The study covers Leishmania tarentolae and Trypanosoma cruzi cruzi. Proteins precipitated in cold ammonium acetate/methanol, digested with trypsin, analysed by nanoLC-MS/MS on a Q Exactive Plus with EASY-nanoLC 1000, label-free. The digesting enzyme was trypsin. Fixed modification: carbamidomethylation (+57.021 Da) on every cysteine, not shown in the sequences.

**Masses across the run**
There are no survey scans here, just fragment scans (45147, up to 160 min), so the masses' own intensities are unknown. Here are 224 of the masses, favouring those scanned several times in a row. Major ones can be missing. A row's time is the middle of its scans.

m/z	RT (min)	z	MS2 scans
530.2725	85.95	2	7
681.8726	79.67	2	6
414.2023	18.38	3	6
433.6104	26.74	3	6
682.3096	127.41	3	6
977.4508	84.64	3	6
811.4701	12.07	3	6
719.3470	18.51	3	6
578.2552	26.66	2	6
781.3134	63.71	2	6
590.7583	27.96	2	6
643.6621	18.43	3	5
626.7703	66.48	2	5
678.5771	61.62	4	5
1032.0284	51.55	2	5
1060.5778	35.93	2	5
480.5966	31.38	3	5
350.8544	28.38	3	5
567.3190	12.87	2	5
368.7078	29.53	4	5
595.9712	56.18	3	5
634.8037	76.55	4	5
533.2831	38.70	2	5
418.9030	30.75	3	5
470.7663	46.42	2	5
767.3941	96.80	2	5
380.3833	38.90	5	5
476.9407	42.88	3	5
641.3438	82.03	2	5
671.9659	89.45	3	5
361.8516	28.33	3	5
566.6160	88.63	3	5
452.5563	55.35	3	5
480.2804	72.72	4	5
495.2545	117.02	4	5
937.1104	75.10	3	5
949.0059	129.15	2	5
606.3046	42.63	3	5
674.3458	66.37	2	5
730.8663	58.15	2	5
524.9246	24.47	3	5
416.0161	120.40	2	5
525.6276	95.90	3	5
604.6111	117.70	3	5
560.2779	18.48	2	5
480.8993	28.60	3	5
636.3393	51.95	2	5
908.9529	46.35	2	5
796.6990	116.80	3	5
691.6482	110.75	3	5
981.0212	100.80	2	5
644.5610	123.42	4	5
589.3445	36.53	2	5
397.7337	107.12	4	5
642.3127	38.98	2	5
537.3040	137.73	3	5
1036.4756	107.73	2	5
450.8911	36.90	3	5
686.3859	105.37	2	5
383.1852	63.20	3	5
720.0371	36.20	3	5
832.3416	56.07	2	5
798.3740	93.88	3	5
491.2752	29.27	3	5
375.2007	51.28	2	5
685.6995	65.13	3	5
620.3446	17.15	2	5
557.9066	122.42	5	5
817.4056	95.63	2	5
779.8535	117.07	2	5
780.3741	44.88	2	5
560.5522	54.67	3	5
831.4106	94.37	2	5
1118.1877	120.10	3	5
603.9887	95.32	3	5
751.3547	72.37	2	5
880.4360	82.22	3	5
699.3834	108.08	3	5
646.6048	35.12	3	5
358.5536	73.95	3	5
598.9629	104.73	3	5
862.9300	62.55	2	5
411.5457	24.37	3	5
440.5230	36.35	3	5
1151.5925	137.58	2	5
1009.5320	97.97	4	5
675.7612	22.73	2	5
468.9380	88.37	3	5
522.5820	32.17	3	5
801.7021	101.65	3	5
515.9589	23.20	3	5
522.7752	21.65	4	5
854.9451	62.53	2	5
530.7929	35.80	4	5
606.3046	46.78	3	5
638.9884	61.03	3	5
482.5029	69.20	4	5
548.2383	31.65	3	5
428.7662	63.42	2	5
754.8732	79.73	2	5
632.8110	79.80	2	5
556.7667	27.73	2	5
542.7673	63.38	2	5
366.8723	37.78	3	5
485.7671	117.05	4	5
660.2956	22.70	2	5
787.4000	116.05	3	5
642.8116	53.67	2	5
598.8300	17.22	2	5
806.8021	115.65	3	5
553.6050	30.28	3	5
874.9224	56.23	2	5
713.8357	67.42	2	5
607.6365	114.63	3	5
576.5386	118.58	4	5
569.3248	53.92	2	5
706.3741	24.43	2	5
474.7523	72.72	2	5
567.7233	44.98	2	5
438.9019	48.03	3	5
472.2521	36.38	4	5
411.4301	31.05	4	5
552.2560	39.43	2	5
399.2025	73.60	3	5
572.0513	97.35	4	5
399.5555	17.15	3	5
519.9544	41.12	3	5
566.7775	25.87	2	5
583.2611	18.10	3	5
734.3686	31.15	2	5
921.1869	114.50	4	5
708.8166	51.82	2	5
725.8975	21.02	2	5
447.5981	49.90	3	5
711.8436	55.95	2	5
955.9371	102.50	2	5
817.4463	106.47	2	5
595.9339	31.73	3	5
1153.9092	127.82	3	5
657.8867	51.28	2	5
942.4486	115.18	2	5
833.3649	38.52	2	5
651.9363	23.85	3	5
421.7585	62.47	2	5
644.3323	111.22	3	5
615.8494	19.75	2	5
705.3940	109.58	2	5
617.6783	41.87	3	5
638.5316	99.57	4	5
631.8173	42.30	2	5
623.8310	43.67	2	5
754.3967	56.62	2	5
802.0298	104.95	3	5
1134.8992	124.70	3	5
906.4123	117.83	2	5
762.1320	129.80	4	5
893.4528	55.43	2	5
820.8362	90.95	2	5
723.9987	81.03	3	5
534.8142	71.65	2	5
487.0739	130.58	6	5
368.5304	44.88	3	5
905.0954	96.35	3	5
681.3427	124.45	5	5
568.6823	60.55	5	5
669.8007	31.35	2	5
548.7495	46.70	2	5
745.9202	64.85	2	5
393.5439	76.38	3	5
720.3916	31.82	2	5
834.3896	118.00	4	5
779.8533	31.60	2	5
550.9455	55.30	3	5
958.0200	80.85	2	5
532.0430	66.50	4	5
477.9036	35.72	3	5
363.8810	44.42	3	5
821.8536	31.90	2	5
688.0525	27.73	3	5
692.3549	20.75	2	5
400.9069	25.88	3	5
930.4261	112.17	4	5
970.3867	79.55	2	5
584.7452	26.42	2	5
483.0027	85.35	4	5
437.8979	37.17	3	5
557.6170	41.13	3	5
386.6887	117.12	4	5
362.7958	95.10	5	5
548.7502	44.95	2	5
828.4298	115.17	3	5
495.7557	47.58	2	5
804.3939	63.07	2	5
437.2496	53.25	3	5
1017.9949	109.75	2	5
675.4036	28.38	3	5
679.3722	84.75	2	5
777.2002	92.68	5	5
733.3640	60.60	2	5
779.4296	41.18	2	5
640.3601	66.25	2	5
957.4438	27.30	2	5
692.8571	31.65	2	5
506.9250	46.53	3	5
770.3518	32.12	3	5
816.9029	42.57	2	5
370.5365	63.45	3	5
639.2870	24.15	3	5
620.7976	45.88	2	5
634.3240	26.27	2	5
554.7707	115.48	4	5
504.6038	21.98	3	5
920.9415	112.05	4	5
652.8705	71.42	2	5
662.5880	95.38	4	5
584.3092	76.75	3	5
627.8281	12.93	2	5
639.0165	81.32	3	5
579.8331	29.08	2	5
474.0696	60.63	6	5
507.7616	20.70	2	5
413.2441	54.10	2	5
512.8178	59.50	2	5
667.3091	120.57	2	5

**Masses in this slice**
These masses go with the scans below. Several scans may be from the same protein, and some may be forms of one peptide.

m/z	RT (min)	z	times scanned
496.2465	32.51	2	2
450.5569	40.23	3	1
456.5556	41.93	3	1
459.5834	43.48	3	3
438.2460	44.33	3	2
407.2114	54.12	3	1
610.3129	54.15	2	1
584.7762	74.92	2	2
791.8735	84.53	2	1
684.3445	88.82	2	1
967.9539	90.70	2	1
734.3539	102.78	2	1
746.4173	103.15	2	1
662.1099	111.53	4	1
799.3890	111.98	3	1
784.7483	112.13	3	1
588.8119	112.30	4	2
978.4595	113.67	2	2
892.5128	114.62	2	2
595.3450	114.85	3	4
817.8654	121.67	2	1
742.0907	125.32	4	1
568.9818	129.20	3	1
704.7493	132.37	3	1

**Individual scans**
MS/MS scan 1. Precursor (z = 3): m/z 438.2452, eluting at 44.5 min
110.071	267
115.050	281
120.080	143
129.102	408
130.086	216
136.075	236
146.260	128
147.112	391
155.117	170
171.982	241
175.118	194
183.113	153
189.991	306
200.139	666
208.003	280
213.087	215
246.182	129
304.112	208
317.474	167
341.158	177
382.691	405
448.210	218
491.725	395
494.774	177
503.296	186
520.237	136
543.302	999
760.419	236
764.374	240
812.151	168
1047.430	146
Sequences that fit:
#1 NIPDIEKAKER, probability 0.99
Protein: RAP domain-containing protein (ECC02_007542, A0A7J6XYK3, Trypanosoma cruzi)
Matched peaks:
110.071	267	unassigned
115.050	281	unassigned
120.080	143	unassigned
129.102	408	unassigned
130.086	216	unassigned
136.075	236	unassigned
146.260	128	unassigned
147.112	391	unassigned
155.117	170	unassigned
171.982	241	unassigned
175.118	194	y1
183.113	153	unassigned
189.991	306	unassigned
200.139	666	a2
208.003	280	unassigned
213.087	215	unassigned
246.182	129	unassigned
304.112	208	unassigned
317.474	167	unassigned
341.158	177	unassigned
382.691	405	unassigned
448.210	218	unassigned
491.725	395	unassigned
494.774	177	y8^2
503.296	186	y4
520.237	136	unassigned
543.302	999	y9^2
760.419	236	y6
764.374	240	unassigned
812.151	168	unassigned
1047.430	146	unassigned

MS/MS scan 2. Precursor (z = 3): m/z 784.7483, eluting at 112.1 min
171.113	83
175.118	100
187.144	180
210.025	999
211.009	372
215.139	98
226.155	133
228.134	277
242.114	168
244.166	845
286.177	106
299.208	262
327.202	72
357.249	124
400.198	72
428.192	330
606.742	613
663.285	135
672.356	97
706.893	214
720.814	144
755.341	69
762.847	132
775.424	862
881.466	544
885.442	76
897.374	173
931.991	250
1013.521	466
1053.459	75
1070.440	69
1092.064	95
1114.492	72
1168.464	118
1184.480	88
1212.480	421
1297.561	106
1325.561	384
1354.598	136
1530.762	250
Sequences that fit:
#1 GLGVYTPDHPQVPYRPLTWR, probability 0.90
Protein: RAP domain-containing protein (ECC02_007542, A0A7J6XYK3, Trypanosoma cruzi)
Matched peaks:
171.113	83	b2
175.118	100	y1
187.144	180	unassigned
210.025	999	unassigned
211.009	372	unassigned
215.139	98	unassigned
226.155	133	unassigned
228.134	277	b3
242.114	168	unassigned
244.166	845	unassigned
286.177	106	unassigned
299.208	262	a4
327.202	72	b4
357.249	124	unassigned
400.198	72	unassigned
428.192	330	unassigned
606.742	613	unassigned
663.285	135	unassigned
672.356	97	unassigned
706.893	214	y11^2
720.814	144	unassigned
755.341	69	unassigned
762.847	132	unassigned
775.424	862	y12^2
881.466	544	y14^2
885.442	76	unassigned
897.374	173	unassigned
931.991	250	y15^2
1013.521	466	y16^2
1053.459	75	unassigned
1070.440	69	unassigned
1092.064	95	unassigned
1114.492	72	unassigned
1168.464	118	unassigned
1184.480	88	unassigned
1212.480	421	unassigned
1297.561	106	unassigned
1325.561	384	unassigned
1354.598	136	unassigned
1530.762	250	unassigned

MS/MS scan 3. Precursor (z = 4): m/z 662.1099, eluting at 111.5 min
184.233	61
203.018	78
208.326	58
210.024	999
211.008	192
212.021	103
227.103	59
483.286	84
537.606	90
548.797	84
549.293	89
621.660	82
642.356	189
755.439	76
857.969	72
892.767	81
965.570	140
Sequences that fit:
#1 HNLLVSSHSLYDKDAPLLSALHSK, probability 0.60
Protein: RAP domain-containing protein (ECC02_007542, A0A7J6XYK3, Trypanosoma cruzi), if the peptide is right
Matched peaks:
184.233	61	unassigned
203.018	78	unassigned
208.326	58	unassigned
210.024	999	unassigned
211.008	192	unassigned
212.021	103	unassigned
227.103	59	unassigned
483.286	84	y9^2
537.606	90	unassigned
548.797	84	unassigned
549.293	89	unassigned
621.660	82	unassigned
642.356	189	y6
755.439	76	y7
857.969	72	unassigned
892.767	81	unassigned
965.570	140	y9

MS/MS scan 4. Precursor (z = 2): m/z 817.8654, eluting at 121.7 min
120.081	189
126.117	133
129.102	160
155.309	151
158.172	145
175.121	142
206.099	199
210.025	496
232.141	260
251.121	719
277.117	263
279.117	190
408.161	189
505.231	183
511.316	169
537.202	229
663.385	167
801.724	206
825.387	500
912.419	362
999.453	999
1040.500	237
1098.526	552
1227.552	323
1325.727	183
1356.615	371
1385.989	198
Sequences that fit:
#1 MFEEVSSPFAYDGR, probability 0.99
Protein: RAP domain-containing protein (ECC02_007542, A0A7J6XYK3, Trypanosoma cruzi)
Matched peaks:
120.081	189	Imm-F
126.117	133	unassigned
129.102	160	unassigned
155.309	151	unassigned
158.172	145	unassigned
175.121	142	y1
206.099	199	unassigned
210.025	496	unassigned
232.141	260	y2
251.121	719	a2
277.117	263	int(FE)
279.117	190	b2
408.161	189	b3
505.231	183	int(FEEV)
511.316	169	unassigned
537.202	229	b4
663.385	167	unassigned
801.724	206	unassigned
825.387	500	y7
912.419	362	y8
999.453	999	y9
1040.500	237	unassigned
1098.526	552	y10
1227.552	323	y11
1325.727	183	unassigned
1356.615	371	y12
1385.989	198	unassigned

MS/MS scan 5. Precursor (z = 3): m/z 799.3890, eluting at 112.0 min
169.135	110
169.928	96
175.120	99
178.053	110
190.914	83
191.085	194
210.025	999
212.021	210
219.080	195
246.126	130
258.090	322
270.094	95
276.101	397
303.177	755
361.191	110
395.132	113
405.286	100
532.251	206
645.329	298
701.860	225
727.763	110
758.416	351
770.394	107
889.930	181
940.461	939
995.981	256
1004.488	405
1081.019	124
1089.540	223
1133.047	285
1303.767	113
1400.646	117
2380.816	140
Sequences that fit:
#1 MSGLQTNFDRNTCILLNDQR, probability 0.99
Protein: Putative ribosomal protein L14 (C3747_29g205, A0A2V2WSA9, Trypanosoma cruzi)
Matched peaks:
169.135	110	unassigned
169.928	96	unassigned
175.120	99	y1
178.053	110	unassigned
190.914	83	unassigned
191.085	194	a2
210.025	999	unassigned
212.021	210	unassigned
219.080	195	b2
246.126	130	unassigned
258.090	322	b3-18
270.094	95	unassigned
276.101	397	b3
303.177	755	y2
361.191	110	unassigned
395.132	113	unassigned
405.286	100	unassigned
532.251	206	y4
645.329	298	y5
701.860	225	y11^2
727.763	110	unassigned
758.416	351	y6
770.394	107	unassigned
889.930	181	y14^2
940.461	939	y15^2
995.981	256	y16-17^2
1004.488	405	y16^2
1081.019	124	y18-17^2
1089.540	223	y18^2
1133.047	285	y19^2
1303.767	113	unassigned
1400.646	117	unassigned
2380.816	140	unassigned

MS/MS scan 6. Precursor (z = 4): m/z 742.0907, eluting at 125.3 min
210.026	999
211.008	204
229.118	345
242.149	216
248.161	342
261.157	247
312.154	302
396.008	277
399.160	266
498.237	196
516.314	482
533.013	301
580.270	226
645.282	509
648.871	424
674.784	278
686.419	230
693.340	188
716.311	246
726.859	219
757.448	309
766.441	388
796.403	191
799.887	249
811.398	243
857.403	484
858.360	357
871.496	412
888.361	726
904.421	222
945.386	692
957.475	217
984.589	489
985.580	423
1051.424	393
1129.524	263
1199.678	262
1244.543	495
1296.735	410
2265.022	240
Sequences that fit: unknown
Several fragments fit a peptide of similar m/z: WPDVINAAVQIQK (2+, m/z 741.41): b4 at 498.237; y4 at 516.314; y6 at 686.419; b7 at 796.403; y8 at 871.496; y9 at 984.589

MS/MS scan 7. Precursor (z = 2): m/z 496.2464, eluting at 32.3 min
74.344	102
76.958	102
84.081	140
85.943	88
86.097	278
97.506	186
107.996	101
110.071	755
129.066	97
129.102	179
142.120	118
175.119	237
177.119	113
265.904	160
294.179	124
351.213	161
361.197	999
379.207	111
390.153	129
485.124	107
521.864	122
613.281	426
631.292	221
Sequences that fit:
#1 GALHHDWR, probability 0.95
Protein: RAP domain-containing protein (ECC02_007542, A0A7J6XYK3, Trypanosoma cruzi)
Matched peaks:
74.344	102	unassigned
76.958	102	unassigned
84.081	140	unassigned
85.943	88	unassigned
86.097	278	Imm-L/I
97.506	186	unassigned
107.996	101	unassigned
110.071	755	Imm-H
129.066	97	b2
129.102	179	unassigned
142.120	118	unassigned
175.119	237	y1
177.119	113	unassigned
265.904	160	unassigned
294.179	124	unassigned
351.213	161	a4
361.197	999	y2
379.207	111	b4
390.153	129	int(HHD)
485.124	107	unassigned
521.864	122	unassigned
613.281	426	y4
631.292	221	b6

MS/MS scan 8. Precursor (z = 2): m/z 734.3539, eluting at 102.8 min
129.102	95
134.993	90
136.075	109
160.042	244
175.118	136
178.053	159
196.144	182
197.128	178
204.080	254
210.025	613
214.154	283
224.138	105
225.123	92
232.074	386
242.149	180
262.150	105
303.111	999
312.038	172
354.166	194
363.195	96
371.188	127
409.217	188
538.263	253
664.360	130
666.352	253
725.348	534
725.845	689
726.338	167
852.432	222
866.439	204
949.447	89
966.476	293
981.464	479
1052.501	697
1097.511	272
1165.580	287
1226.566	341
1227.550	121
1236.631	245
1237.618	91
Sequences that fit:
#1 CAALADMASTISTR, probability 0.98
Protein: RAP domain-containing protein (ECC02_007542, A0A7J6XYK3, Trypanosoma cruzi)
Matched peaks:
129.102	95	unassigned
134.993	90	unassigned
136.075	109	unassigned
160.042	244	unassigned
175.118	136	y1
178.053	159	unassigned
196.144	182	unassigned
197.128	178	unassigned
204.080	254	a2
210.025	613	unassigned
214.154	283	unassigned
224.138	105	unassigned
225.123	92	unassigned
232.074	386	b2
242.149	180	unassigned
262.150	105	unassigned
303.111	999	b3
312.038	172	unassigned
354.166	194	unassigned
363.195	96	y3
371.188	127	unassigned
409.217	188	unassigned
538.263	253	unassigned
664.360	130	y6
666.352	253	unassigned
725.348	534	p-18^2
725.845	689	p-18^2 13C
726.338	167	unassigned
852.432	222	unassigned
866.439	204	y8
949.447	89	unassigned
966.476	293	unassigned
981.464	479	y9
1052.501	697	y10
1097.511	272	unassigned
1165.580	287	y11
1226.566	341	unassigned
1227.550	121	unassigned
1236.631	245	y12
1237.618	91	unassigned
Probably mixed in: QLEMNWKEFSR (2+, m/z 734.36): b2 at 242.149; y2 at 262.150; y3 at 409.217; y4 at 538.263; y5 at 666.352; y6 at 852.432; y7 at 966.476; y8 at 1097.511; y9 at 1226.566

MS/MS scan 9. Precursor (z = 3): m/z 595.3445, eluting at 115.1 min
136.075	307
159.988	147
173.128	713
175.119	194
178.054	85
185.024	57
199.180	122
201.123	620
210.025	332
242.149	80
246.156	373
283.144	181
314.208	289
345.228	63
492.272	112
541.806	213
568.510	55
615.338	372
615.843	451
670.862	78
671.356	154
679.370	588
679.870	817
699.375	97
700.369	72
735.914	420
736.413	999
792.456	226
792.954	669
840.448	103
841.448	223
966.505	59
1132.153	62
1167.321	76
Sequences that fit:
#1 SLLLQFVQRPQVEAR, probability 0.99
Protein: RAP domain-containing protein (ECC02_007542, A0A7J6XYK3, Trypanosoma cruzi)
Matched peaks:
136.075	307	unassigned
159.988	147	unassigned
173.128	713	a2
175.119	194	y1
178.054	85	unassigned
185.024	57	unassigned
199.180	122	unassigned
201.123	620	b2
210.025	332	unassigned
242.149	80	int(LQ)
246.156	373	y2
283.144	181	unassigned
314.208	289	b3
345.228	63	unassigned
492.272	112	y8^2
541.806	213	y9^2
568.510	55	unassigned
615.338	372	y10^2
615.843	451	y10^2 13C
670.862	78	y11-17^2
671.356	154	unassigned
679.370	588	y11^2
679.870	817	y11^2 13C
699.375	97	y6
700.369	72	unassigned
735.914	420	y12^2
736.413	999	unassigned
792.456	226	y13^2
792.954	669	unassigned
840.448	103	unassigned
841.448	223	unassigned
966.505	59	y8-17
1132.153	62	unassigned
1167.321	76	unassigned

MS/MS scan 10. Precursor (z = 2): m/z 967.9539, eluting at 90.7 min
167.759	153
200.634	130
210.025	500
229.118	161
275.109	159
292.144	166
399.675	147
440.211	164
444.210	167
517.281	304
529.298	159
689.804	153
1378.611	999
Sequences that fit:
#1 VEGSALPSSSDVSSDPLCK, probability 0.60
Protein: RAP domain-containing protein (ECC02_007542, A0A7J6XYK3, Trypanosoma cruzi), if the peptide is right
Matched peaks:
167.759	153	unassigned
200.634	130	unassigned
210.025	500	unassigned
229.118	161	b2
275.109	159	unassigned
292.144	166	unassigned
399.675	147	unassigned
440.211	164	unassigned
444.210	167	b5
517.281	304	y4
529.298	159	unassigned
689.804	153	y13^2
1378.611	999	y13

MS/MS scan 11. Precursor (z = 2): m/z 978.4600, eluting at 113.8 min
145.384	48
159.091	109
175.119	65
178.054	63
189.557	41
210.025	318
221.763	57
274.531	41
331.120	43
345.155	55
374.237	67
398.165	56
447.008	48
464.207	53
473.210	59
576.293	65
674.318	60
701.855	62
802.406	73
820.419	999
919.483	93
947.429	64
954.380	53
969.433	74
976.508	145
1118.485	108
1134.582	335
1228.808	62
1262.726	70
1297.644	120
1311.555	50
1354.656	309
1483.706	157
Sequences that fit:
#1 WGTGAEGYGTGVPFSDQVK, probability 0.99
Protein: Putative ribosomal protein L14 (C3747_29g205, A0A2V2WSA9, Trypanosoma cruzi)
Matched peaks:
145.384	48	unassigned
159.091	109	Imm-W
175.119	65	unassigned
178.054	63	unassigned
189.557	41	unassigned
210.025	318	unassigned
221.763	57	unassigned
274.531	41	unassigned
331.120	43	unassigned
345.155	55	b3
374.237	67	y3
398.165	56	unassigned
447.008	48	unassigned
464.207	53	unassigned
473.210	59	b5
576.293	65	y5
674.318	60	unassigned
701.855	62	unassigned
802.406	73	y7-18
820.419	999	y7
919.483	93	y8
947.429	64	unassigned
954.380	53	unassigned
969.433	74	unassigned
976.508	145	y9
1118.485	108	b12-18
1134.582	335	y11
1228.808	62	unassigned
1262.726	70	unassigned
1297.644	120	y12
1311.555	50	unassigned
1354.656	309	y13
1483.706	157	y14

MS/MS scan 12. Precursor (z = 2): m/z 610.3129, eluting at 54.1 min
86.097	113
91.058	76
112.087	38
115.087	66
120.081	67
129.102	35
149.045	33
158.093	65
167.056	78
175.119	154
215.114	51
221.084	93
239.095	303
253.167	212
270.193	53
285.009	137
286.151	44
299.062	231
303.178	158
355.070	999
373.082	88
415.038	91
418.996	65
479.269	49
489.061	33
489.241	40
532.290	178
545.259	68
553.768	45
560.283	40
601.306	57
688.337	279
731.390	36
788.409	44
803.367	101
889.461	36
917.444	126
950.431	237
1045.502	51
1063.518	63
Sequences that fit:
#1 LRFDGAAGEAGR, probability 0.99
Protein: RAP domain-containing protein (ECC02_007542, A0A7J6XYK3, Trypanosoma cruzi)
Matched peaks:
86.097	113	Imm-L/I
91.058	76	unassigned
112.087	38	Imm-R-17
115.087	66	unassigned
120.081	67	Imm-F
129.102	35	unassigned
149.045	33	unassigned
158.093	65	y1-17
167.056	78	unassigned
175.119	154	y1
215.114	51	y2-17
221.084	93	unassigned
239.095	303	unassigned
253.167	212	b2-17
270.193	53	b2
285.009	137	unassigned
286.151	44	y3-17
299.062	231	unassigned
303.178	158	y3
355.070	999	unassigned
373.082	88	unassigned
415.038	91	unassigned
418.996	65	unassigned
479.269	49	unassigned
489.061	33	unassigned
489.241	40	y5
532.290	178	b4
545.259	68	y11-17^2
553.768	45	y11^2
560.283	40	y6
601.306	57	p-18^2
688.337	279	y8
731.390	36	b7
788.409	44	b8
803.367	101	y9
889.461	36	unassigned
917.444	126	b9
950.431	237	y10
1045.502	51	b11
1063.518	63	unassigned

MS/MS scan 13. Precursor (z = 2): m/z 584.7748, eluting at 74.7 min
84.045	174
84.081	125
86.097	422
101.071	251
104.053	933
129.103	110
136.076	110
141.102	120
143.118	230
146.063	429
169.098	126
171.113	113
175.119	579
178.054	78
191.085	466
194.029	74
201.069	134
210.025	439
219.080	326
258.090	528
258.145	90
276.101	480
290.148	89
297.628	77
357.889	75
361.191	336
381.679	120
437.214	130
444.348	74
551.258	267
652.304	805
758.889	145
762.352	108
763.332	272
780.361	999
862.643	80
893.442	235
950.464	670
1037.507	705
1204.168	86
Relative to scan 5, the neutral mass is about 1227.61 Da lighter. Shared peaks include scan 5's b2, b3 and y1.
Sequences that fit:
#1 MSGLQTNFDR, probability 0.99
Protein: Putative ribosomal protein L14 (C3747_29g205, A0A2V2WSA9, Trypanosoma cruzi)
Matched peaks:
84.045	174	Imm-Q-17
84.081	125	unassigned
86.097	422	Imm-L/I
101.071	251	Imm-Q
104.053	933	Imm-M
129.103	110	unassigned
136.076	110	unassigned
141.102	120	unassigned
143.118	230	int(GL-28)
146.063	429	unassigned
169.098	126	unassigned
171.113	113	int(GL)
175.119	579	y1
178.054	78	unassigned
191.085	466	a2
194.029	74	unassigned
201.069	134	b2-18
210.025	439	unassigned
219.080	326	b2
258.090	528	b3-18
258.145	90	int(SGL)
276.101	480	b3
290.148	89	y2
297.628	77	unassigned
357.889	75	unassigned
361.191	336	unassigned
381.679	120	y6-18^2
437.214	130	y3
444.348	74	unassigned
551.258	267	y4
652.304	805	y5
758.889	145	unassigned
762.352	108	y6-18
763.332	272	y6-17
780.361	999	y6
862.643	80	unassigned
893.442	235	y7
950.464	670	y8
1037.507	705	y9
1204.168	86	unassigned

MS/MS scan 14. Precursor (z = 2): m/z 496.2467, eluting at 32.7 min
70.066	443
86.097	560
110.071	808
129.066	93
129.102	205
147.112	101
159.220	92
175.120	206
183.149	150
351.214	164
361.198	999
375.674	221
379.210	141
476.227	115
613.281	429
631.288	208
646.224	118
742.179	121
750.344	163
Same precursor as scan 7 and at about the same time. Shared peaks include that scan's b2, b4, b6, y1, y2 and y4.
Sequences that fit:
#1 GALHHDWR, probability 0.99
Protein: RAP domain-containing protein (ECC02_007542, A0A7J6XYK3, Trypanosoma cruzi)
Matched peaks:
70.066	443	unassigned
86.097	560	Imm-L/I
110.071	808	Imm-H
129.066	93	b2
129.102	205	unassigned
147.112	101	unassigned
159.220	92	unassigned
175.120	206	y1
183.149	150	unassigned
351.214	164	a4
361.198	999	y2
375.674	221	y5^2
379.210	141	b4
476.227	115	y3
613.281	429	y4
631.288	208	b6
646.224	118	unassigned
742.179	121	unassigned
750.344	163	y5

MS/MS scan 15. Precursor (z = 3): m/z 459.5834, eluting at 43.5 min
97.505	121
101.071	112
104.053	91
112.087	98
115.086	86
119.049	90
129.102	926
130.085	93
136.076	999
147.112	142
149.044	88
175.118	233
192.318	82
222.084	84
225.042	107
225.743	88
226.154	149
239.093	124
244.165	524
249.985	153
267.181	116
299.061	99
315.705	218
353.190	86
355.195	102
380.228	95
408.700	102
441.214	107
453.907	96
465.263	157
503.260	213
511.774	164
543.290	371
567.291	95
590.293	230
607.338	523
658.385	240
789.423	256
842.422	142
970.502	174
Sequences that fit:
#1 YKRLPESMQPK, probability 0.99
Protein: RAP domain-containing protein (ECC02_007542, A0A7J6XYK3, Trypanosoma cruzi)
Matched peaks:
97.505	121	unassigned
101.071	112	Imm-Q
104.053	91	Imm-M
112.087	98	Imm-R-17
115.086	86	unassigned
119.049	90	unassigned
129.102	926	y1-18
130.085	93	y1-17
136.076	999	Imm-Y
147.112	142	y1
149.044	88	unassigned
175.118	233	unassigned
192.318	82	unassigned
222.084	84	unassigned
225.042	107	unassigned
225.743	88	unassigned
226.154	149	y2-18
239.093	124	unassigned
244.165	524	y2
249.985	153	unassigned
267.181	116	unassigned
299.061	99	unassigned
315.705	218	unassigned
353.190	86	unassigned
355.195	102	y3-17
380.228	95	unassigned
408.700	102	y7^2
441.214	107	unassigned
453.907	96	p-17^3
465.263	157	unassigned
503.260	213	y4
511.774	164	unassigned
543.290	371	y9^2
567.291	95	b9^2
590.293	230	y5
607.338	523	y10^2
658.385	240	unassigned
789.423	256	unassigned
842.422	142	unassigned
970.502	174	unassigned

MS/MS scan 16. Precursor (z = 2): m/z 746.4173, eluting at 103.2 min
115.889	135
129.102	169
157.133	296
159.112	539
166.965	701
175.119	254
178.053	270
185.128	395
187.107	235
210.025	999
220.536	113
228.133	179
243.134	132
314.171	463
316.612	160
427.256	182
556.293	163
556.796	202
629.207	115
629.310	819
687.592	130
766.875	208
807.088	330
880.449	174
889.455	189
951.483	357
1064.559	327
Sequences that fit:
#1 ALEIIAYEVEKGR as its M+1 isotope, probability 0.99
Protein: RAP domain-containing protein (ECC02_007542, A0A7J6XYK3, Trypanosoma cruzi)
Matched peaks:
115.889	135	unassigned
129.102	169	unassigned
157.133	296	a2
159.112	539	unassigned
166.965	701	unassigned
175.119	254	y1
178.053	270	unassigned
185.128	395	b2
187.107	235	unassigned
210.025	999	unassigned
220.536	113	unassigned
228.133	179	unassigned
243.134	132	unassigned
314.171	463	b3
316.612	160	unassigned
427.256	182	b4
556.293	163	unassigned
556.796	202	unassigned
629.207	115	unassigned
629.310	819	unassigned
687.592	130	unassigned
766.875	208	unassigned
807.088	330	unassigned
880.449	174	y7
889.455	189	unassigned
951.483	357	y8
1064.559	327	y9

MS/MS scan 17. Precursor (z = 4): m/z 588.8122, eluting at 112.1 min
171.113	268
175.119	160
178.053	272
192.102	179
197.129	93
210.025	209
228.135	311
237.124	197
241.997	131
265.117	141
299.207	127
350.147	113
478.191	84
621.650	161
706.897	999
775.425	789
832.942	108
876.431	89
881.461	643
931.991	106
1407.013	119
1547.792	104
The same neutral mass as scan 2, at another charge and at about the same time. Shared peaks include scan 2's b2, b3, y1, y11^2, y12^2, y14^2 and y15^2.
Sequences that fit:
#1 GLGVYTPDHPQVPYRPLTWR, probability 0.90
Protein: RAP domain-containing protein (ECC02_007542, A0A7J6XYK3, Trypanosoma cruzi)
Matched peaks:
171.113	268	b2
175.119	160	y1
178.053	272	unassigned
192.102	179	unassigned
197.129	93	int(VP)
210.025	209	unassigned
228.135	311	b3
237.124	197	int(YT-28)
241.997	131	unassigned
265.117	141	int(YT)
299.207	127	unassigned
350.147	113	int(PDH)
478.191	84	unassigned
621.650	161	y15^3
706.897	999	y11^2
775.425	789	y12^2
832.942	108	y13^2
876.431	89	unassigned
881.461	643	y14^2
931.991	106	y15^2
1407.013	119	unassigned
1547.792	104	unassigned

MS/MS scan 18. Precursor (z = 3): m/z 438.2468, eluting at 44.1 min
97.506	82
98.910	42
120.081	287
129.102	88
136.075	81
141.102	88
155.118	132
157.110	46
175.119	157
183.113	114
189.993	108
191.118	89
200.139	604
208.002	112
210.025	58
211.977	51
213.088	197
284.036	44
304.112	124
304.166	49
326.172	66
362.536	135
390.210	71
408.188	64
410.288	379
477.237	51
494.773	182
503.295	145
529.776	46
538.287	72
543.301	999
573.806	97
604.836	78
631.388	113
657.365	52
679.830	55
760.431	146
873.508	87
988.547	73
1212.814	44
The same precursor as scan 1 and at about the same time. The peaks in common include that scan's y1, y4, y6, y8^2 and y9^2.
Sequences that fit:
#1 NIPDIEKAKER, probability 0.99
Protein: RAP domain-containing protein (ECC02_007542, A0A7J6XYK3, Trypanosoma cruzi)
Matched peaks:
97.506	82	unassigned
98.910	42	unassigned
120.081	287	unassigned
129.102	88	unassigned
136.075	81	unassigned
141.102	88	unassigned
155.118	132	unassigned
157.110	46	y1-18
175.119	157	y1
183.113	114	unassigned
189.993	108	unassigned
191.118	89	unassigned
200.139	604	a2
208.002	112	unassigned
210.025	58	unassigned
211.977	51	unassigned
213.088	197	int(PD)
284.036	44	unassigned
304.112	124	unassigned
304.166	49	y2
326.172	66	int(IPD)
362.536	135	y9^3
390.210	71	unassigned
408.188	64	unassigned
410.288	379	unassigned
477.237	51	unassigned
494.773	182	y8^2
503.295	145	y4
529.776	46	unassigned
538.287	72	unassigned
543.301	999	y9^2
573.806	97	unassigned
604.836	78	unassigned
631.388	113	y5
657.365	52	unassigned
679.830	55	unassigned
760.431	146	y6
873.508	87	y7
988.547	73	y8
1212.814	44	unassigned

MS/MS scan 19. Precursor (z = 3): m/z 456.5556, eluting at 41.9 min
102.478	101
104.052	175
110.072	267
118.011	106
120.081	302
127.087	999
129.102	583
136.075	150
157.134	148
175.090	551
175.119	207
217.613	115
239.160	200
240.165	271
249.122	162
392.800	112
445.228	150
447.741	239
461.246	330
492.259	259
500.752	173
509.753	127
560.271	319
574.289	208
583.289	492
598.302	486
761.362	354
Sequences that fit:
#1 AMFEKYHTNAR, probability 0.99
Protein: RAP domain-containing protein (ECC02_007542, A0A7J6XYK3, Trypanosoma cruzi)
Matched peaks:
102.478	101	unassigned
104.052	175	Imm-M
110.072	267	Imm-H
118.011	106	unassigned
120.081	302	Imm-F
127.087	999	unassigned
129.102	583	unassigned
136.075	150	Imm-Y
157.134	148	unassigned
175.090	551	a2
175.119	207	y1
217.613	115	unassigned
239.160	200	unassigned
240.165	271	unassigned
249.122	162	unassigned
392.800	112	unassigned
445.228	150	y7^2
447.741	239	unassigned
461.246	330	y4
492.259	259	unassigned
500.752	173	y8-18^2
509.753	127	y8^2
560.271	319	unassigned
574.289	208	y9-18^2
583.289	492	y9^2
598.302	486	y5
761.362	354	y6

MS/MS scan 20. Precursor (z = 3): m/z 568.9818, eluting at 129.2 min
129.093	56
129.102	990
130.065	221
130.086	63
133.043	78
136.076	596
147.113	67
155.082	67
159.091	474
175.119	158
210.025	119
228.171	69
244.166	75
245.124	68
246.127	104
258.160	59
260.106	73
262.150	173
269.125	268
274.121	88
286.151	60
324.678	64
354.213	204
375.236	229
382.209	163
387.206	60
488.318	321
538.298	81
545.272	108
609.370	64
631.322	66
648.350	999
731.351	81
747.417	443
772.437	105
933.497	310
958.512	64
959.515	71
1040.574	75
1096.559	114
Sequences that fit:
#1 VKPGNIYWVCLLSR, probability 0.99
Protein: Putative ribosomal protein L14 (C3747_29g205, A0A2V2WSA9, Trypanosoma cruzi)
Matched peaks:
129.093	56	unassigned
129.102	990	unassigned
130.065	221	unassigned
130.086	63	unassigned
133.043	78	Imm-C(cam)
136.076	596	Imm-Y
147.113	67	unassigned
155.082	67	int(PG)
159.091	474	Imm-W
175.119	158	y1
210.025	119	unassigned
228.171	69	b2
244.166	75	unassigned
245.124	68	y2-17
246.127	104	int(CL-28)
258.160	59	unassigned
260.106	73	int(VC)
262.150	173	y2
269.125	268	int(PGN)
274.121	88	int(CL)
286.151	60	unassigned
324.678	64	y5^2
354.213	204	unassigned
375.236	229	y3
382.209	163	int(PGNI)
387.206	60	int(CLL)
488.318	321	y4
538.298	81	unassigned
545.272	108	int(PGNIY)
609.370	64	b6
631.322	66	y5-17
648.350	999	y5
731.351	81	int(PGNIYW)
747.417	443	y6
772.437	105	b7
933.497	310	y7
958.512	64	b8
959.515	71	b8 13C
1040.574	75	unassigned
1096.559	114	y8

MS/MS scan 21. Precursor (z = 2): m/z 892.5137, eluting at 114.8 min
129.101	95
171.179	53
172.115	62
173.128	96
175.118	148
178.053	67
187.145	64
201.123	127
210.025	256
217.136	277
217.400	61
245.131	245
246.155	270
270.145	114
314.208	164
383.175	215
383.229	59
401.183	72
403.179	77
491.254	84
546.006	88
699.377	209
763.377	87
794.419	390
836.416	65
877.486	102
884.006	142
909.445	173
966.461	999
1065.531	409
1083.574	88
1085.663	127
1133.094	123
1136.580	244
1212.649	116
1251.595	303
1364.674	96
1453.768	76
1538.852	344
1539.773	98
Same neutral mass as scan 9, in a different charge state and at about the same time. The peaks in common include scan 9's b2, b3, y1, y2 and y6.
Sequences that fit:
#1 SLLLQFVQRPQVEAR, probability 0.90
Protein: RAP domain-containing protein (ECC02_007542, A0A7J6XYK3, Trypanosoma cruzi)
Matched peaks:
129.101	95	unassigned
171.179	53	unassigned
172.115	62	unassigned
173.128	96	a2
175.118	148	y1
178.053	67	unassigned
187.145	64	unassigned
201.123	127	b2
210.025	256	unassigned
217.136	277	unassigned
217.400	61	unassigned
245.131	245	unassigned
246.155	270	y2
270.145	114	unassigned
314.208	164	b3
383.175	215	unassigned
383.229	59	unassigned
401.183	72	unassigned
403.179	77	unassigned
491.254	84	unassigned
546.006	88	unassigned
699.377	209	y6
763.377	87	unassigned
794.419	390	unassigned
836.416	65	unassigned
877.486	102	unassigned
884.006	142	p-17^2
909.445	173	unassigned
966.461	999	unassigned
1065.531	409	unassigned
1083.574	88	unassigned
1085.663	127	b9
1133.094	123	unassigned
1136.580	244	unassigned
1212.649	116	y10-17
1251.595	303	unassigned
1364.674	96	unassigned
1453.768	76	y12-17
1538.852	344	b13
1539.773	98	unassigned

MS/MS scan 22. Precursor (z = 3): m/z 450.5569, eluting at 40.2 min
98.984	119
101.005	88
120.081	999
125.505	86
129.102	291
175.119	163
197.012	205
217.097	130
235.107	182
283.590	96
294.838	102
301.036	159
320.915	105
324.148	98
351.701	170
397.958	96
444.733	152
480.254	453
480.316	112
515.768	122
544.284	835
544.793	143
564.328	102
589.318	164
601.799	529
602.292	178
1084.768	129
Sequences that fit:
#1 FDGAAGEAGRGSVR, probability 0.99
Protein: RAP domain-containing protein (ECC02_007542, A0A7J6XYK3, Trypanosoma cruzi)
Matched peaks:
98.984	119	unassigned
101.005	88	unassigned
120.081	999	Imm-F
125.505	86	unassigned
129.102	291	unassigned
175.119	163	y1
197.012	205	unassigned
217.097	130	unassigned
235.107	182	a2
283.590	96	unassigned
294.838	102	unassigned
301.036	159	unassigned
320.915	105	unassigned
324.148	98	unassigned
351.701	170	y7^2
397.958	96	unassigned
444.733	152	y9^2
480.254	453	y10^2
480.316	112	unassigned
515.768	122	y11^2
544.284	835	y12^2
544.793	143	unassigned
564.328	102	unassigned
589.318	164	unassigned
601.799	529	y13^2
602.292	178	unassigned
1084.768	129	unassigned

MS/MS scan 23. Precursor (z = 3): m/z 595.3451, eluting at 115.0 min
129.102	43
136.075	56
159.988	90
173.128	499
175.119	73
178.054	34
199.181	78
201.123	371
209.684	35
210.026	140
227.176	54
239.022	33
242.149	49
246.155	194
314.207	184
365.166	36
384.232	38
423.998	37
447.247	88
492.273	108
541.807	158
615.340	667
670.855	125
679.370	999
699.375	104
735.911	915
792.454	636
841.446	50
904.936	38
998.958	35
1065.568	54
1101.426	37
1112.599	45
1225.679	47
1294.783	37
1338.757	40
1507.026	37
Same neutral mass as scan 21, at another charge and at about the same time. Shared peaks include that scan's b2, b3, y1, y2 and y6.
Sequences that fit:
#1 SLLLQFVQRPQVEAR, probability 0.99
Protein: RAP domain-containing protein (ECC02_007542, A0A7J6XYK3, Trypanosoma cruzi)
Matched peaks:
129.102	43	unassigned
136.075	56	unassigned
159.988	90	unassigned
173.128	499	a2
175.119	73	y1
178.054	34	unassigned
199.181	78	int(LL-28)
201.123	371	b2
209.684	35	unassigned
210.026	140	unassigned
227.176	54	int(LL)
239.022	33	unassigned
242.149	49	int(LQ)
246.155	194	y2
314.207	184	b3
365.166	36	unassigned
384.232	38	int(VQR)
423.998	37	unassigned
447.247	88	unassigned
492.273	108	y8^2
541.807	158	y9^2
615.340	667	y10^2
670.855	125	y11-17^2
679.370	999	y11^2
699.375	104	y6
735.911	915	y12^2
792.454	636	y13^2
841.446	50	unassigned
904.936	38	unassigned
998.958	35	unassigned
1065.568	54	unassigned
1101.426	37	unassigned
1112.599	45	unassigned
1225.679	47	unassigned
1294.783	37	unassigned
1338.757	40	unassigned
1507.026	37	unassigned

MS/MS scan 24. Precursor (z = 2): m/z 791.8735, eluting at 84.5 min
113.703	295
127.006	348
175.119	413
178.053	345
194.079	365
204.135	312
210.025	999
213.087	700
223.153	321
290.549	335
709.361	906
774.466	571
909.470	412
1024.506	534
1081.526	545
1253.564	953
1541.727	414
Sequences that fit:
#1 ETVGDGDSLGGYAVSR, probability 0.90
Protein: RAP domain-containing protein (ECC02_007542, A0A7J6XYK3, Trypanosoma cruzi)
Matched peaks:
113.703	295	unassigned
127.006	348	unassigned
175.119	413	y1
178.053	345	unassigned
194.079	365	unassigned
204.135	312	unassigned
210.025	999	unassigned
213.087	700	b2-18
223.153	321	unassigned
290.549	335	unassigned
709.361	906	y7
774.466	571	unassigned
909.470	412	y9
1024.506	534	y10
1081.526	545	y11
1253.564	953	y13
1541.727	414	unassigned

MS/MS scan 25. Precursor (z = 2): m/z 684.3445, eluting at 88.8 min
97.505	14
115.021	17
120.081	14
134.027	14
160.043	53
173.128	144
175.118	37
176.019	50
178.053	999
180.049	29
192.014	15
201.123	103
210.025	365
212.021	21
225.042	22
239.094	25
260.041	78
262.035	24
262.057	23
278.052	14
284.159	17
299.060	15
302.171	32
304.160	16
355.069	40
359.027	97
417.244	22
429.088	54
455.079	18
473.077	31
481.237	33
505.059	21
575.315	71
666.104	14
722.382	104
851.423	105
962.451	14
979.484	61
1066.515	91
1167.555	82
Sequences that fit:
#1 SLTSQEFGTIER, probability 0.99
Protein: RAP domain-containing protein (ECC02_007542, A0A7J6XYK3, Trypanosoma cruzi)
Matched peaks:
97.505	14	unassigned
115.021	17	unassigned
120.081	14	Imm-F
134.027	14	unassigned
160.043	53	unassigned
173.128	144	a2
175.118	37	y1
176.019	50	unassigned
178.053	999	unassigned
180.049	29	unassigned
192.014	15	unassigned
201.123	103	b2
210.025	365	unassigned
212.021	21	unassigned
225.042	22	unassigned
239.094	25	unassigned
260.041	78	unassigned
262.035	24	unassigned
262.057	23	unassigned
278.052	14	unassigned
284.159	17	b3-18
299.060	15	unassigned
302.171	32	b3
304.160	16	y2
355.069	40	unassigned
359.027	97	unassigned
417.244	22	y3
429.088	54	unassigned
455.079	18	unassigned
473.077	31	unassigned
481.237	33	y8-18^2
505.059	21	unassigned
575.315	71	y5
666.104	14	unassigned
722.382	104	y6
851.423	105	y7
962.451	14	y8-17
979.484	61	y8
1066.515	91	y9
1167.555	82	y10

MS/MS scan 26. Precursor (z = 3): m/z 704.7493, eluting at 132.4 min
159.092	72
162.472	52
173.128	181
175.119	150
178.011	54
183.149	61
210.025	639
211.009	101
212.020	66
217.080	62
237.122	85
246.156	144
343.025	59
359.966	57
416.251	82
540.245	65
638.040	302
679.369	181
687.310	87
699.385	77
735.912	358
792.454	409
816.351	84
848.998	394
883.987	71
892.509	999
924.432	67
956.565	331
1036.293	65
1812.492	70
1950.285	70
Relative to scan 23, the neutral mass is about 328.21 Da heavier. Shared peaks include that scan's y1, y2, y6, y11^2, y12^2 and y13^2.
Sequences that fit:
#1 SLKSLLLQFVQRPQVEAR, probability 0.99
Protein: RAP domain-containing protein (ECC02_007542, A0A7J6XYK3, Trypanosoma cruzi)
Matched peaks:
159.092	72	unassigned
162.472	52	unassigned
173.128	181	a2
175.119	150	y1
178.011	54	unassigned
183.149	61	unassigned
210.025	639	unassigned
211.009	101	unassigned
212.020	66	unassigned
217.080	62	unassigned
237.122	85	unassigned
246.156	144	y2
343.025	59	unassigned
359.966	57	unassigned
416.251	82	b4
540.245	65	unassigned
638.040	302	y16^3
679.369	181	y11^2
687.310	87	unassigned
699.385	77	y6
735.912	358	y12^2
792.454	409	y13^2
816.351	84	unassigned
848.998	394	y14^2
883.987	71	unassigned
892.509	999	y15^2
924.432	67	unassigned
956.565	331	y16^2
1036.293	65	unassigned
1812.492	70	unassigned
1950.285	70	unassigned

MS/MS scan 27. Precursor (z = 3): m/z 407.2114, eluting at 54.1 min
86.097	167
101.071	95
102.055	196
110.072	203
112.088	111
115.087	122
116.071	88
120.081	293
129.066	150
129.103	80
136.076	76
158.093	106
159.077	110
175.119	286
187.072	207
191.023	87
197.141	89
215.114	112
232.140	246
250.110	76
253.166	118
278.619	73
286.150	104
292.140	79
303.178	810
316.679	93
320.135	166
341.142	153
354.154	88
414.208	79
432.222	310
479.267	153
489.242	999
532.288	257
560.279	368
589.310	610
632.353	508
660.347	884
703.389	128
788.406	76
The same neutral mass as scan 12, at another charge and at about the same time. Shared peaks include scan 12's b4, b8, y1, y3, y5 and y6.
Sequences that fit:
#1 LRFDGAAGEAGR, probability 0.99
Protein: RAP domain-containing protein (ECC02_007542, A0A7J6XYK3, Trypanosoma cruzi)
Matched peaks:
86.097	167	Imm-L/I
101.071	95	int(GA-28)
102.055	196	Imm-E
110.072	203	unassigned
112.088	111	Imm-R-17
115.087	122	unassigned
116.071	88	unassigned
120.081	293	Imm-F
129.066	150	int(GA)
129.103	80	unassigned
136.076	76	unassigned
158.093	106	y1-17
159.077	110	int(GE-28)
175.119	286	y1
187.072	207	int(GE)
191.023	87	unassigned
197.141	89	unassigned
215.114	112	y2-17
232.140	246	y2
250.110	76	unassigned
253.166	118	b2-17
278.619	73	unassigned
286.150	104	y3-17
292.140	79	unassigned
303.178	810	y3
316.679	93	unassigned
320.135	166	unassigned
341.142	153	unassigned
354.154	88	unassigned
414.208	79	y4-18
432.222	310	y4
479.267	153	unassigned
489.242	999	y5
532.288	257	b4
560.279	368	y6
589.310	610	b5
632.353	508	a6
660.347	884	b6
703.389	128	unassigned
788.406	76	b8

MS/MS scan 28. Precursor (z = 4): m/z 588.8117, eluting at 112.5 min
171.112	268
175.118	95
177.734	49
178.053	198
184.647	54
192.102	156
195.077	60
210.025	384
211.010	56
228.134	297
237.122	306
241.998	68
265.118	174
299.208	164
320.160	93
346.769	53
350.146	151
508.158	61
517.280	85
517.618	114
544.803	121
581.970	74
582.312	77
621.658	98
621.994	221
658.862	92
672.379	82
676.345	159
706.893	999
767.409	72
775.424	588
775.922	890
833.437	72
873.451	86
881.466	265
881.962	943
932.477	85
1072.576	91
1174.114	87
Same precursor as scan 17 and at about the same time. Recurring here: that scan's b2, b3, y1, y11^2, y12^2, y14^2 and y15^3.
Sequences that fit:
#1 GLGVYTPDHPQVPYRPLTWR, probability 0.90
Protein: RAP domain-containing protein (ECC02_007542, A0A7J6XYK3, Trypanosoma cruzi)
Matched peaks:
171.112	268	b2
175.118	95	y1
177.734	49	unassigned
178.053	198	unassigned
184.647	54	unassigned
192.102	156	unassigned
195.077	60	unassigned
210.025	384	unassigned
211.010	56	unassigned
228.134	297	b3
237.122	306	unassigned
241.998	68	unassigned
265.118	174	unassigned
299.208	164	unassigned
320.160	93	int(GVY)
346.769	53	unassigned
350.146	151	int(PDH)
508.158	61	unassigned
517.280	85	y12^3
517.618	114	y12^3 13C
544.803	121	y8^2
581.970	74	unassigned
582.312	77	unassigned
621.658	98	y15^3
621.994	221	unassigned
658.862	92	unassigned
672.379	82	y5
676.345	159	unassigned
706.893	999	y11^2
767.409	72	unassigned
775.424	588	y12^2
775.922	890	y12^2 13C
833.437	72	unassigned
873.451	86	unassigned
881.466	265	y14^2
881.962	943	unassigned
932.477	85	unassigned
1072.576	91	unassigned
1174.114	87	unassigned

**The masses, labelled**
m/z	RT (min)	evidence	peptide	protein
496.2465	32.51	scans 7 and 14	GALHHDWR	RAP domain-containing protein (A0A7J6XYK3)
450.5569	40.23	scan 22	FDGAAGEAGRGSVR	RAP domain-containing protein (A0A7J6XYK3)
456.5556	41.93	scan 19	AMFEKYHTNAR	RAP domain-containing protein (A0A7J6XYK3)
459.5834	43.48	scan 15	YKRLPESMQPK	RAP domain-containing protein (A0A7J6XYK3)
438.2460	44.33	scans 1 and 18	NIPDIEKAKER	RAP domain-containing protein (A0A7J6XYK3)
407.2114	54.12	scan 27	LRFDGAAGEAGR	RAP domain-containing protein (A0A7J6XYK3)
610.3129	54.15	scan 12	LRFDGAAGEAGR	RAP domain-containing protein (A0A7J6XYK3)
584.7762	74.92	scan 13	MSGLQTNFDR	Putative ribosomal protein L14 (A0A2V2WSA9)
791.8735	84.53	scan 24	ETVGDGDSLGGYAVSR	RAP domain-containing protein (A0A7J6XYK3)
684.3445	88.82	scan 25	SLTSQEFGTIER	RAP domain-containing protein (A0A7J6XYK3)
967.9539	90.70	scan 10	VEGSALPSSSDVSSDPLCK (uncertain)	RAP domain-containing protein (A0A7J6XYK3), if the peptide is right
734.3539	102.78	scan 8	CAALADMASTISTR	RAP domain-containing protein (A0A7J6XYK3)
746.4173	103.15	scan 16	ALEIIAYEVEKGR as its M+1 isotope	RAP domain-containing protein (A0A7J6XYK3)
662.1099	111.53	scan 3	HNLLVSSHSLYDKDAPLLSALHSK (uncertain)	RAP domain-containing protein (A0A7J6XYK3), if the peptide is right
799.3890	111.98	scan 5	MSGLQTNFDRNTCILLNDQR	Putative ribosomal protein L14 (A0A2V2WSA9)
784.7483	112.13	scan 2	GLGVYTPDHPQVPYRPLTWR	RAP domain-containing protein (A0A7J6XYK3)
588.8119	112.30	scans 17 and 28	GLGVYTPDHPQVPYRPLTWR	RAP domain-containing protein (A0A7J6XYK3)
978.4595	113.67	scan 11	WGTGAEGYGTGVPFSDQVK	Putative ribosomal protein L14 (A0A2V2WSA9)
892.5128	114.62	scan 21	SLLLQFVQRPQVEAR	RAP domain-containing protein (A0A7J6XYK3)
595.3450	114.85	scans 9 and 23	SLLLQFVQRPQVEAR	RAP domain-containing protein (A0A7J6XYK3)
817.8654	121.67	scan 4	MFEEVSSPFAYDGR	RAP domain-containing protein (A0A7J6XYK3)
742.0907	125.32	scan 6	unassigned	-
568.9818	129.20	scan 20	VKPGNIYWVCLLSR	Putative ribosomal protein L14 (A0A2V2WSA9)
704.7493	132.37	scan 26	SLKSLLLQFVQRPQVEAR	RAP domain-containing protein (A0A7J6XYK3)

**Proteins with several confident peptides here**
- Scans 1, 2, 4, 7, 8, 9, 12, 14, 15, 16, 17, 18, 19, 21, 22, 23, 24, 25, 26, 27 and 28: 14 peptides of RAP domain-containing protein (ECC02_007542, A0A7J6XYK3, Trypanosoma cruzi). These scans cover residues 15-41, 68-78, 124-139, 152-183, 191-204, 374-385, 633-645, 769-779 and 788-815 of its 824 residues. Scans 3 and 10 may belong here too.
- Scans 5, 11, 13 and 20: 4 peptides of Putative ribosomal protein L14 (C3747_29g205, A0A2V2WSA9, Trypanosoma cruzi). These scans cover residues 47-65, 118-131 and 138-157 of its 188 residues.